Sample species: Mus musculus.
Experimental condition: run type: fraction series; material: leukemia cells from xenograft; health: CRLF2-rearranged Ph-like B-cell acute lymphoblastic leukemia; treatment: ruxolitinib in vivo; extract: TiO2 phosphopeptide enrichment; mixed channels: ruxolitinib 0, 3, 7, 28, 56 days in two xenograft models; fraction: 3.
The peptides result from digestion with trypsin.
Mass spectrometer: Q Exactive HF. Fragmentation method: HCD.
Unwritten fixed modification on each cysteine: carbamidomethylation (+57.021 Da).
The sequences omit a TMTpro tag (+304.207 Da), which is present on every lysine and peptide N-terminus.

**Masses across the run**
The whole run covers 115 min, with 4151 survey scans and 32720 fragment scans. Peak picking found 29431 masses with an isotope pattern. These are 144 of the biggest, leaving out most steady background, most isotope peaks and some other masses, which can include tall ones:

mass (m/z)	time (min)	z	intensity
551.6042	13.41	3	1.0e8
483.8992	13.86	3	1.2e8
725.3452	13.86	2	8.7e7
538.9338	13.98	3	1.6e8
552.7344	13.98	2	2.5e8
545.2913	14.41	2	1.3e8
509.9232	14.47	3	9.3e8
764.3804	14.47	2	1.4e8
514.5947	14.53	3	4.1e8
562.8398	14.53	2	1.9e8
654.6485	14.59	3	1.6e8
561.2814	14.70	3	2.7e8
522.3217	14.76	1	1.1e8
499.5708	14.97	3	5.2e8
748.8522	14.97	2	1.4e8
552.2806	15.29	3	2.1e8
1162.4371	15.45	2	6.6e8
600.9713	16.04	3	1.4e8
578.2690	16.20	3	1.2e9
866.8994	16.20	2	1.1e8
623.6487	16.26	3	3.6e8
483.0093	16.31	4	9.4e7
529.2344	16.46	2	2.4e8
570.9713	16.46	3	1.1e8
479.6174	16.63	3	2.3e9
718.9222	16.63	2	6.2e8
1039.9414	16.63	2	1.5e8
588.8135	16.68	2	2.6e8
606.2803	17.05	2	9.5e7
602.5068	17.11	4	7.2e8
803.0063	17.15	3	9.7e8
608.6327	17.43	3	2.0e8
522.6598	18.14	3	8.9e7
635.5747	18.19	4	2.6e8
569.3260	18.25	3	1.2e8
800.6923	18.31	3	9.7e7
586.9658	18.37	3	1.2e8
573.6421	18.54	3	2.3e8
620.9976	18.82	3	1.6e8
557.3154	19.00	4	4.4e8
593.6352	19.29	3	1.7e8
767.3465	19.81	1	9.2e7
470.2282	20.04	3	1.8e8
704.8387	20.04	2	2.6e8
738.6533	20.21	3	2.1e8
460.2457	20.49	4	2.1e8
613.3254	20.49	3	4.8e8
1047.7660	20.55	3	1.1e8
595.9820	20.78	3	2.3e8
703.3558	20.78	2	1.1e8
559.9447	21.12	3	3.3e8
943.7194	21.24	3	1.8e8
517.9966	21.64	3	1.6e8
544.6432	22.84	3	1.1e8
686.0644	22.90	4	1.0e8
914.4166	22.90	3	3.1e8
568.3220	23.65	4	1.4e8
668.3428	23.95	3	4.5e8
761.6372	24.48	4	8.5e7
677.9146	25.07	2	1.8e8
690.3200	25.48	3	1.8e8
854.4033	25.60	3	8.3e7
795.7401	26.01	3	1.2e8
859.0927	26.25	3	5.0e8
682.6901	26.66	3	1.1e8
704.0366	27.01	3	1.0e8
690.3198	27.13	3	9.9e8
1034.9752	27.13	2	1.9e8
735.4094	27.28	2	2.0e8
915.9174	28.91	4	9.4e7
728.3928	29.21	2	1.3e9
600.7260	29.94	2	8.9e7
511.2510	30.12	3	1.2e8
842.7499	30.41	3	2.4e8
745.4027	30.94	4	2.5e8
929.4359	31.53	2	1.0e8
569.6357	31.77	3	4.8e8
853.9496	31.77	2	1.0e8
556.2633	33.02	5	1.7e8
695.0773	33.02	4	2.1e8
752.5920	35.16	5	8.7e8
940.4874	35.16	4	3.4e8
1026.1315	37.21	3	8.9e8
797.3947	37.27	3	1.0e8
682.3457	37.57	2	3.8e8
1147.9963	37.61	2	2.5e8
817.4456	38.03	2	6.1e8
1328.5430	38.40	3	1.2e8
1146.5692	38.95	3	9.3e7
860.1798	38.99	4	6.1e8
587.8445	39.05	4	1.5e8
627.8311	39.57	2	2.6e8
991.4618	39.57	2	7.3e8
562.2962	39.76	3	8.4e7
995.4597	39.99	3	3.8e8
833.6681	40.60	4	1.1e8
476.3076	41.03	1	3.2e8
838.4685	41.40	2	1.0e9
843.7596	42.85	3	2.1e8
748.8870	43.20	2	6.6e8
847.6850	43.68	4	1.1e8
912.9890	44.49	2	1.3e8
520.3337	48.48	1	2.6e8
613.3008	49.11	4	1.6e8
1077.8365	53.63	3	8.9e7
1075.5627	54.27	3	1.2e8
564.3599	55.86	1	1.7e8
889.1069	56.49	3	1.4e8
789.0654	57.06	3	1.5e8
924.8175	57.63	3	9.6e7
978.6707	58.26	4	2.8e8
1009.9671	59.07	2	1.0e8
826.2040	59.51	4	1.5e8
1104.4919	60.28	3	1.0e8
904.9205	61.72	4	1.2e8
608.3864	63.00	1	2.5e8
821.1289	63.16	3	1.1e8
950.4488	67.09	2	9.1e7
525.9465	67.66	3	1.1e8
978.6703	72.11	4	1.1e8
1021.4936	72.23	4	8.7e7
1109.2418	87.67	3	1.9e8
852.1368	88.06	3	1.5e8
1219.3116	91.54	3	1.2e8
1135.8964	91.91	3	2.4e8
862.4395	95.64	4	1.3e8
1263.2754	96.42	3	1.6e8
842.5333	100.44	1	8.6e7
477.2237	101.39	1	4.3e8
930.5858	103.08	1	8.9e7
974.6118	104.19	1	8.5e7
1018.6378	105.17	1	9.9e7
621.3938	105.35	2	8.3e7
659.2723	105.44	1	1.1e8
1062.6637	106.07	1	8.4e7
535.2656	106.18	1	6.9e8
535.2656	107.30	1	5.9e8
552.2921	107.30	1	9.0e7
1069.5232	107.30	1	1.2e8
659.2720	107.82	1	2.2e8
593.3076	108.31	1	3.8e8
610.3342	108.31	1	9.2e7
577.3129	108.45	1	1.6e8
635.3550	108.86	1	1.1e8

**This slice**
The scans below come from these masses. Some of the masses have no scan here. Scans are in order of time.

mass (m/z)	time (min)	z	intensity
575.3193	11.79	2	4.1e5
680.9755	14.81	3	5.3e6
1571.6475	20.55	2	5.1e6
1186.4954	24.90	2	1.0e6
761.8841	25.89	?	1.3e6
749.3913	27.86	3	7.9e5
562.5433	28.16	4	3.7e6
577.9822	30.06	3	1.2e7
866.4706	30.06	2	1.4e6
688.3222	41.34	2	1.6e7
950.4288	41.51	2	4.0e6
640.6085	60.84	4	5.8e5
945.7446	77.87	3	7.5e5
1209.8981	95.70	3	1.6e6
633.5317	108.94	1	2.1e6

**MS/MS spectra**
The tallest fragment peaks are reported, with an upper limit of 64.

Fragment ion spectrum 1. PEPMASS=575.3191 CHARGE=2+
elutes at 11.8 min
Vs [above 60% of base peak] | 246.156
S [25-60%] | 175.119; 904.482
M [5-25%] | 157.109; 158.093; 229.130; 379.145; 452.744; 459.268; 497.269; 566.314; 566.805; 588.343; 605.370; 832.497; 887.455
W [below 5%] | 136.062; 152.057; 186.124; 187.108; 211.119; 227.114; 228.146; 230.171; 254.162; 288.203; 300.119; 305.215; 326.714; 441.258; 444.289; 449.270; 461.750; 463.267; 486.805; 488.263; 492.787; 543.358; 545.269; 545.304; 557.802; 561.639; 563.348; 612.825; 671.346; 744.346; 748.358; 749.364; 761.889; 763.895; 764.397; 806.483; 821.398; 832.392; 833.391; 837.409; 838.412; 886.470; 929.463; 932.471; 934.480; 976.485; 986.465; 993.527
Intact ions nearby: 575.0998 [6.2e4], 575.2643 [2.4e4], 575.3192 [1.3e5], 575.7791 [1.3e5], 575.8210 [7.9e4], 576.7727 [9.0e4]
ID: GSRPSDAR
Posterior probability: 45%
Alternative assignments: something unlisted 55%
Fragment assignments:
mz,ion
175.119,y(1)
246.156,y(2)
545.269,y(5)
449.270,b(2)
605.370,b(3)
904.482,b(6)
452.744,b(6)^2+
488.263,b(7)^2+
157.109,y(1)-H2O
158.093,y(1)-NH3
228.146,y(2)-H2O
229.130,y(2)-NH3
588.343,b(3)-NH3
886.470,b(6)-H2O
887.455,b(6)-NH3
566.314,p-H2O^2+
566.805,p-NH3^2+
254.162,internal-RP
300.119,internal-PSD
305.215,whole tag

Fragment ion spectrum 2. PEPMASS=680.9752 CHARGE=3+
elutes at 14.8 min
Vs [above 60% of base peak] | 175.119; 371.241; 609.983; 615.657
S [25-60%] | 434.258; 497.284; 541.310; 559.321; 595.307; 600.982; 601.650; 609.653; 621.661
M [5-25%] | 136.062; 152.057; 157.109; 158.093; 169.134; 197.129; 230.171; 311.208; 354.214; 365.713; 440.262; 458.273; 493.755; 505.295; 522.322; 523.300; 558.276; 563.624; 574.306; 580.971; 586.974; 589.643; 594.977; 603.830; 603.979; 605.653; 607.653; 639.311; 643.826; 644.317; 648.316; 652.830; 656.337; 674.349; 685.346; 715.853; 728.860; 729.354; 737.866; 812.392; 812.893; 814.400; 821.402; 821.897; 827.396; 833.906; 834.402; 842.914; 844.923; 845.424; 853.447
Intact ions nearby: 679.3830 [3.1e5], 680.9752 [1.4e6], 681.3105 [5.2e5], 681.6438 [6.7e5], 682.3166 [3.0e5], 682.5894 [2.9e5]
ID: EAS[+79.9663]RESSRDTS[+79.9663]PVR
Posterior probability: 30%
Alternative assignments: EAS[+79.9663]RESS[+79.9663]RDTSPVR 30%; EAS[+79.9663]RES[+79.9663]SRDTSPVR 25%; EAS[+79.9663]RESSRDT[+79.9663]SPVR 10%
Fragment assignments, assuming the first:
mz,ion
175.119,y(1)
371.241,y(3)
434.258,b(1)
505.295,b(2)
157.109,y(1)-H2O
158.093,y(1)-NH3
354.214,y(3)-NH3
440.262,y(4)-H3PO4
541.310,y(5)-H3PO4
656.337,y(6)-H3PO4
493.755,y(9)-H3PO4^2+
558.276,y(10)-H3PO4^2+
365.713,b(4)-H3PO4^2+
652.830,b(9)-H3PO4^2+
648.316,p-H3PO4^3+

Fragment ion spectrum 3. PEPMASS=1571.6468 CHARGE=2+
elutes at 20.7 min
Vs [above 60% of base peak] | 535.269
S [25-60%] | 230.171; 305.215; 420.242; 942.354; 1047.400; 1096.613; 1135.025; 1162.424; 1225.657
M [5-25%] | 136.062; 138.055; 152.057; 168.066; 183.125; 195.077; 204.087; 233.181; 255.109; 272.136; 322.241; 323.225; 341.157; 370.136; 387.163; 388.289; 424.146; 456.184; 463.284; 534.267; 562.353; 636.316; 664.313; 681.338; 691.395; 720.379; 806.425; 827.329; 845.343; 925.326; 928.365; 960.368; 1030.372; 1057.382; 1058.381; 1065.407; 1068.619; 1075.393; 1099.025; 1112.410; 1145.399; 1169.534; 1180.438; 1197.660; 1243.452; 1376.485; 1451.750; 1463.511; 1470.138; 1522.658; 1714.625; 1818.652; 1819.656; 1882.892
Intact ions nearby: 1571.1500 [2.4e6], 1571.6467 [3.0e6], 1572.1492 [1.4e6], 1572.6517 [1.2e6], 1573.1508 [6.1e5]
ID: DDEKEPEEGEDDRDS[+79.9663]ANGEDDS at M+1
Posterior probability: 90%
Fragment assignments:
mz,ion
420.242,b(1)
535.269,b(2)
664.313,b(3)
1096.613,b(4)
1225.657,b(5)
1451.750,b(7)
1047.400,y(10)-H3PO4
1162.424,y(11)-H3PO4
1463.511,y(14)-H3PO4
1818.652,y(17)-H3PO4
636.316,a(3)
1068.619,a(4)
1197.660,a(5)
387.163,internal-DDR
691.395,internal-EKE
806.425,internal-DEKE
305.215,whole tag
1819.656,y(17)-H3PO4 M+1

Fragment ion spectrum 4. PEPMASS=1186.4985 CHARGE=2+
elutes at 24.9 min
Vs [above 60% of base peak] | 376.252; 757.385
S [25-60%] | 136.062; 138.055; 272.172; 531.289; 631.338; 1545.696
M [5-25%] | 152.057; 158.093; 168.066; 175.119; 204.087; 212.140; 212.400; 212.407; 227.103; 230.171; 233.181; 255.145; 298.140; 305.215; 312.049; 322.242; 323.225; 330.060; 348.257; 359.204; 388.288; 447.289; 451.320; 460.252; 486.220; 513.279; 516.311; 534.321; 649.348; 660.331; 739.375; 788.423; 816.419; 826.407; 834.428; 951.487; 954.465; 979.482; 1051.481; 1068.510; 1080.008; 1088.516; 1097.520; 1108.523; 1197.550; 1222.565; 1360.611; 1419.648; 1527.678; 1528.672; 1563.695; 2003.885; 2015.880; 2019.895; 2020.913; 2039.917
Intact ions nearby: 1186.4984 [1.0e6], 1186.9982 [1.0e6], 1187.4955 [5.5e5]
ID: AAS[+79.9663]DGQYENQS[+79.9663]PEATSPR
Posterior probability: 99%
Fragment assignments:
mz,ion
175.119,y(1)
272.172,y(2)
359.204,y(3)
460.252,y(4)
531.289,y(5)
660.331,y(6)
757.385,y(7)
376.252,b(1)
447.289,b(2)
158.093,y(1)-NH3
255.145,y(2)-NH3
513.279,y(5)-H2O
739.375,y(7)-H2O
826.407,y(8)-H3PO4
954.465,y(9)-H3PO4
1068.510,y(10)-H3PO4
1197.550,y(11)-H3PO4
1360.611,y(12)-H3PO4
1545.696,y(14)-H3PO4
516.311,b(3)-H3PO4
631.338,b(4)-H3PO4
816.419,b(6)-H3PO4
979.482,b(7)-H3PO4
1108.523,b(8)-H3PO4
1222.565,b(9)-H3PO4
348.257,a(1)
227.103,internal-PE
298.140,internal-PEA
486.220,internal-PEATS
305.215,whole tag

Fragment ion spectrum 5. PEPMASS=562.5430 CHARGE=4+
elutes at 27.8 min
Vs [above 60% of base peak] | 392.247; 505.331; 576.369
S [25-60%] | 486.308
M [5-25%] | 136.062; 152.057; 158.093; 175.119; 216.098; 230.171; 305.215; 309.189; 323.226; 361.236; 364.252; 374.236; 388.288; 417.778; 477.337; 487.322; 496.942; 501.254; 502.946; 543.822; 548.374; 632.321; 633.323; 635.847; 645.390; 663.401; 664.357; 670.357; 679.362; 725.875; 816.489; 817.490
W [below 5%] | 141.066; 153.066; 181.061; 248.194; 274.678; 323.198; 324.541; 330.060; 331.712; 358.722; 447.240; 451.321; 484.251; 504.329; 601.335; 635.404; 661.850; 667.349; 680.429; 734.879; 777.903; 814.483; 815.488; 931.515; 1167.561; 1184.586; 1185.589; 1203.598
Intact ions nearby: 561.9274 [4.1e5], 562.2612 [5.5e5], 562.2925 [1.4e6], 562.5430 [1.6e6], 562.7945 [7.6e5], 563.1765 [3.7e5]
ID: SLASQSS[+79.9663]DDHLNKR at M+1
Posterior probability: 85%
Alternative assignments: SLASQS[+79.9663]SDDHLNKR at M+1 15%
Fragment assignments, assuming the first:
mz,ion
175.119,y(1)
361.236,y(3)^2+
417.778,y(4)^2+
486.308,y(5)^2+
324.541,y(5)^3+
543.822,y(6)^2+
601.335,y(7)^2+
392.247,b(1)
505.331,b(2)
576.369,b(3)
663.401,b(4)
158.093,y(1)-NH3
635.847,y(8)-H3PO4^2+
679.362,y(9)-H3PO4^2+
487.322,b(2)-H2O
645.390,b(4)-H2O
364.252,a(1)
477.337,a(2)
548.374,a(3)
635.404,a(4)
216.098,internal-SQ
305.215,whole tag

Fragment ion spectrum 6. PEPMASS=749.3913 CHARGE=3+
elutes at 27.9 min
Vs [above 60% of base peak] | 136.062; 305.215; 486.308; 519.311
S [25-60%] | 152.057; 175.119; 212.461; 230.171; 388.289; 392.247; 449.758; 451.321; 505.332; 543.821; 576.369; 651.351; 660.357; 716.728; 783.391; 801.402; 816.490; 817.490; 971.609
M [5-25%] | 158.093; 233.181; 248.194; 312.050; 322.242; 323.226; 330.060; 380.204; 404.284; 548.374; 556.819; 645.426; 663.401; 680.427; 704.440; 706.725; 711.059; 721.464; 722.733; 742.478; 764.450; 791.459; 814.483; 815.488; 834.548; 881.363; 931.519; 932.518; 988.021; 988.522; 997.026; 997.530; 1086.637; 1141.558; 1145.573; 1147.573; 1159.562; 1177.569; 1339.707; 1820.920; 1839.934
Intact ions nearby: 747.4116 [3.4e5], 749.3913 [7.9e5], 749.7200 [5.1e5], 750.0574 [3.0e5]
ID: SLASQS[+79.9663]SDDHLNKR
Posterior probability: 45%
Alternative assignments: SLASQSS[+79.9663]DDHLNKR 45%
Fragment assignments, assuming the first:
mz,ion
175.119,y(1)
721.464,y(3)
834.548,y(4)
971.609,y(5)
486.308,y(5)^2+
1086.637,y(6)
543.821,y(6)^2+
392.247,b(1)
505.332,b(2)
576.369,b(3)
663.401,b(4)
791.459,b(5)
158.093,y(1)-NH3
704.440,y(3)-NH3
1177.569,b(9)-H3PO4
548.374,a(3)
716.728,p-H3PO4^3+
305.215,whole tag

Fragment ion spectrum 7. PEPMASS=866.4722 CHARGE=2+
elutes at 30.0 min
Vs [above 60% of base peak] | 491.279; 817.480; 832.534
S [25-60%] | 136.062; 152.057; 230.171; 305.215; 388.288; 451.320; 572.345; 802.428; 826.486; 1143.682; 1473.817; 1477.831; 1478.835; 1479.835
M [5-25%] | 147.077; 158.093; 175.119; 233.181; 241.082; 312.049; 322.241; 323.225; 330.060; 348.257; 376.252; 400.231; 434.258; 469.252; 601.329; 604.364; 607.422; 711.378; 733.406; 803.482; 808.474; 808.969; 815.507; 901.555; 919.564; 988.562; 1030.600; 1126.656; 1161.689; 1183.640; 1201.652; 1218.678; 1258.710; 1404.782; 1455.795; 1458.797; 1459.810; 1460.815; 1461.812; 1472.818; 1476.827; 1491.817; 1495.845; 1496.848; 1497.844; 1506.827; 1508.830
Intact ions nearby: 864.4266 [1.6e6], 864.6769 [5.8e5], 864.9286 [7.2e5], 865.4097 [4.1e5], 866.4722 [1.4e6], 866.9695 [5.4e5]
ID: ADLES[+79.9663]PQRK
Posterior probability: 99%
Fragment assignments:
mz,ion
451.320,y(1)
607.422,y(2)
832.534,y(4)
376.252,b(1)
491.279,b(2)
604.364,b(3)
733.406,b(4)
815.507,y(4)-NH3
901.555,y(5)-H3PO4
1030.600,y(6)-H3PO4
1143.682,y(7)-H3PO4
572.345,y(7)-H3PO4^2+
1258.710,y(8)-H3PO4
802.428,b(5)-H3PO4
1183.640,b(8)-H3PO4
348.257,a(1)
817.480,p-H3PO4^2+
305.215,whole tag

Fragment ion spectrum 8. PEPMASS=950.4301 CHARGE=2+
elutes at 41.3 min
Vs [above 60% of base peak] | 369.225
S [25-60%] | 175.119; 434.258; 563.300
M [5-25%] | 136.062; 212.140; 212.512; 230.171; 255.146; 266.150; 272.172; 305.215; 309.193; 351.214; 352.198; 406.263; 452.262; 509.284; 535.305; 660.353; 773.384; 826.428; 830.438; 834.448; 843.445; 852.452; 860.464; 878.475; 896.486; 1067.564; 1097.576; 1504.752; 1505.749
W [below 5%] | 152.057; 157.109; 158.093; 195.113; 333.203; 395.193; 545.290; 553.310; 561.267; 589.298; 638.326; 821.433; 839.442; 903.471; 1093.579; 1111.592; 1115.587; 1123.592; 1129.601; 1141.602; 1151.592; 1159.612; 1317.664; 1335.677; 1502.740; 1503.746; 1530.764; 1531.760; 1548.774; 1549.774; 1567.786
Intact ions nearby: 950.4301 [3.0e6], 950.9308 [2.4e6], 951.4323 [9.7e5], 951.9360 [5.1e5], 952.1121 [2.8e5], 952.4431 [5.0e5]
ID: EEPPS[+79.9663]PVETT[+79.9663]PPR
Posterior probability: 95%
Fragment assignments:
mz,ion
175.119,y(1)
272.172,y(2)
369.225,y(3)
434.258,b(1)
563.300,b(2)
660.353,b(3)
157.109,y(1)-H2O
158.093,y(1)-NH3
255.146,y(2)-NH3
351.214,y(3)-H2O
352.198,y(3)-NH3
452.262,y(4)-H3PO4
553.310,y(5)-H3PO4
878.475,y(8)-H3PO4
545.290,b(2)-H2O
826.428,b(5)-H3PO4
1151.592,b(8)-H3PO4
406.263,a(1)
535.305,a(2)
195.113,internal-PP
305.215,whole tag

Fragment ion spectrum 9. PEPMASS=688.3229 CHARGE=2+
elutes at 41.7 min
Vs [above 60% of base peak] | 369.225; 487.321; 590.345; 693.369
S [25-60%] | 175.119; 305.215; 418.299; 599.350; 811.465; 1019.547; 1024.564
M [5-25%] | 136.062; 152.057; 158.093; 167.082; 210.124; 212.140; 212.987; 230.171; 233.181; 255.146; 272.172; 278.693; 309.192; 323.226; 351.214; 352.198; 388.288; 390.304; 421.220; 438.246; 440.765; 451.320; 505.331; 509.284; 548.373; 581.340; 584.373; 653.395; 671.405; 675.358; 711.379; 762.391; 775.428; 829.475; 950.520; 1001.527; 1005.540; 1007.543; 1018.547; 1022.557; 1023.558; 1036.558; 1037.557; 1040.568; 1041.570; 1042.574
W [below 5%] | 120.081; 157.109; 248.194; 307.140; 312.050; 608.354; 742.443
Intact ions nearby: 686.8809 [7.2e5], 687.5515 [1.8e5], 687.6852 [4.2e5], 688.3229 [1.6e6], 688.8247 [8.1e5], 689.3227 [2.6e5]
ID: LS[+79.9663]PSAS[+79.9663]PPR
Posterior probability: 90%
Alternative assignments: LSPS[+79.9663]AS[+79.9663]PPR 5%
Fragment assignments, assuming the first:
mz,ion
175.119,y(1)
272.172,y(2)
369.225,y(3)
418.299,b(1)
157.109,y(1)-H2O
158.093,y(1)-NH3
255.146,y(2)-NH3
351.214,y(3)-H2O
352.198,y(3)-NH3
438.246,y(4)-H3PO4
509.284,y(5)-H3PO4
693.369,y(7)-H3PO4
487.321,b(2)-H3PO4
584.373,b(3)-H3PO4
671.405,b(4)-H3PO4
742.443,b(5)-H3PO4
390.304,a(1)
305.215,whole tag

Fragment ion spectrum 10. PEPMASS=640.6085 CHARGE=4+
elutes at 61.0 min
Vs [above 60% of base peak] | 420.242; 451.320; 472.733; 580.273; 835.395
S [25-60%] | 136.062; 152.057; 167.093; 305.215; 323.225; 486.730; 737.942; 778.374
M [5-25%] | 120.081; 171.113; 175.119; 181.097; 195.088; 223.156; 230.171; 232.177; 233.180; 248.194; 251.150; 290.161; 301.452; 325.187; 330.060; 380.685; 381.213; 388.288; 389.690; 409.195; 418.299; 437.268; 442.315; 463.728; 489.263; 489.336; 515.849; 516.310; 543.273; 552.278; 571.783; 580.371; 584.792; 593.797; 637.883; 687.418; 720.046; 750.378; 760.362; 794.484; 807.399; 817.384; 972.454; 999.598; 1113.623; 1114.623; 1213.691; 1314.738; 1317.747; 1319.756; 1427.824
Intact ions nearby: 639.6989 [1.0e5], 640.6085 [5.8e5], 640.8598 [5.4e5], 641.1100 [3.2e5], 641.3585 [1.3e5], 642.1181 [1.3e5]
ID: DCPTGHLTVDEFKK
Posterior probability: 99%
Fragment assignments:
mz,ion
451.320,y(1)
442.315,y(2)^2+
515.849,y(3)^2+
580.371,y(4)^2+
637.883,y(5)^2+
687.418,y(6)^2+
737.942,y(7)^2+
794.484,y(8)^2+
420.242,b(1)
580.273,b(2)
778.374,b(4)
835.395,b(5)
972.454,b(6)
486.730,b(6)^2+
543.273,b(7)^2+
593.797,b(8)^2+
760.362,b(4)-H2O
817.384,b(5)-H2O
584.792,b(8)-H2O^2+
552.278,a(2)
750.378,a(4)
807.399,a(5)
167.093,internal-GH-CO
195.088,internal-GH
223.156,internal-HL-CO
251.150,internal-HL
120.081,imm(F)
305.215,whole tag

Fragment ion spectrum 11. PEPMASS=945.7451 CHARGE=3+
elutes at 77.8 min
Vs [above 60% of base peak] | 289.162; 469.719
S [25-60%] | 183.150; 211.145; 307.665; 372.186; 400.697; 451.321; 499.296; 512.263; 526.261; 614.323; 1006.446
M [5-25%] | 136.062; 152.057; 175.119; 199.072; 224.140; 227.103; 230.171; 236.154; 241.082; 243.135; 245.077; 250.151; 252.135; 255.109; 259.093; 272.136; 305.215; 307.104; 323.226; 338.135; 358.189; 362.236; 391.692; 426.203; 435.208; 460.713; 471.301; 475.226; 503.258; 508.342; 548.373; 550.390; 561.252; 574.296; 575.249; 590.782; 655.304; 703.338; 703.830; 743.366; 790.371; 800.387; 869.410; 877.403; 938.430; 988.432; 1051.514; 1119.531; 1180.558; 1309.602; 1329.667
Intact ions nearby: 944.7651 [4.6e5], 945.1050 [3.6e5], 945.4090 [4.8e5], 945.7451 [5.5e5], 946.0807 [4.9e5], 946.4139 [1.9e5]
ID: GHDEGS[+79.9663]S[+79.9663]LEEPLIESSEVADNR at M+1
Posterior probability: 99%
Fragment assignments:
mz,ion
175.119,y(1)
289.162,y(2)
475.226,y(4)
574.296,y(5)
703.338,y(6)
790.371,y(7)
877.403,y(8)
1006.446,y(9)
1119.531,y(10)
1329.667,y(12)
362.236,b(1)
499.296,b(2)
250.151,b(2)^2+
614.323,b(3)
307.665,b(3)^2+
743.366,b(4)
372.186,b(4)^2+
800.387,b(5)
400.697,b(5)^2+
272.136,y(2)-NH3
988.432,y(9)-H2O
391.692,b(5)-H2O^2+
869.410,b(6)-H3PO4
435.208,b(6)-H3PO4^2+
575.249,b(8)-H3PO4^2+
471.301,a(2)
183.150,internal-PL-CO
211.145,internal-PL
227.103,internal-EP
241.082,internal-EE-H2O
243.135,internal-LE
245.077,internal-DE
259.093,internal-EE
305.215,whole tag

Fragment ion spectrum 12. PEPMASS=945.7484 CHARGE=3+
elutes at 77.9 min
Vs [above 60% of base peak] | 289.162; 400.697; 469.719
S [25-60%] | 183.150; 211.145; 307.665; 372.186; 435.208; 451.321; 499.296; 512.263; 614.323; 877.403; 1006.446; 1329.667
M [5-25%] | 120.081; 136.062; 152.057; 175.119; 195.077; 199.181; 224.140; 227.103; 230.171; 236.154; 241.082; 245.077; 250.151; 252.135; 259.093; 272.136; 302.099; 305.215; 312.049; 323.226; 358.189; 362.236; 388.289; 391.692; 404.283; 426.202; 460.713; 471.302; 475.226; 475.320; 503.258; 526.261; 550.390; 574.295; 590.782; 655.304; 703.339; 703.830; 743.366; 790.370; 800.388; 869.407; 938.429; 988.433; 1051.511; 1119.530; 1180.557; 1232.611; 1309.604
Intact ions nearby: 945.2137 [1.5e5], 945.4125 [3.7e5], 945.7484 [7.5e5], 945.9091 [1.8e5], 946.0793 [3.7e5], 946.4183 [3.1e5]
ID: GHDEGS[+79.9663]S[+79.9663]LEEPLIESSEVADNR at M+1
Posterior probability: 99%
Fragment assignments:
mz,ion
175.119,y(1)
289.162,y(2)
475.226,y(4)
574.295,y(5)
703.339,y(6)
790.370,y(7)
877.403,y(8)
1006.446,y(9)
1119.530,y(10)
1232.611,y(11)
1329.667,y(12)
362.236,b(1)
499.296,b(2)
250.151,b(2)^2+
614.323,b(3)
307.665,b(3)^2+
743.366,b(4)
372.186,b(4)^2+
800.388,b(5)
400.697,b(5)^2+
272.136,y(2)-NH3
988.433,y(9)-H2O
391.692,b(5)-H2O^2+
869.407,b(6)-H3PO4
435.208,b(6)-H3PO4^2+
471.302,a(2)
183.150,internal-PL-CO
211.145,internal-PL
227.103,internal-EP
241.082,internal-EE-H2O
245.077,internal-DE
259.093,internal-EE
302.099,internal-DEG
305.215,whole tag

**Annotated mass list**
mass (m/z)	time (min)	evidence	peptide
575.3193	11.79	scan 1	GSRPSDAR (only a guess)
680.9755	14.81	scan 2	EAS[+79.9663]RESSRDTS[+79.9663]PVR (site uncertain)
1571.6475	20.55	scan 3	DDEKEPEEGEDDRDS[+79.9663]ANGEDDS at M+1
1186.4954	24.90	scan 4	AAS[+79.9663]DGQYENQS[+79.9663]PEATSPR
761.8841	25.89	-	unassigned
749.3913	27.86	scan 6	SLASQS[+79.9663]SDDHLNKR (site uncertain)
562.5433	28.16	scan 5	SLASQSS[+79.9663]DDHLNKR at M+1 (site uncertain)
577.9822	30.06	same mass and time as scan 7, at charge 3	ADLES[+79.9663]PQRK
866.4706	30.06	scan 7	ADLES[+79.9663]PQRK
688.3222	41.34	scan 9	LS[+79.9663]PSAS[+79.9663]PPR (site uncertain)
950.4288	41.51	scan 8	EEPPS[+79.9663]PVETT[+79.9663]PPR
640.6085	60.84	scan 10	DCPTGHLTVDEFKK
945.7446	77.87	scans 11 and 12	GHDEGS[+79.9663]S[+79.9663]LEEPLIESSEVADNR at M+1
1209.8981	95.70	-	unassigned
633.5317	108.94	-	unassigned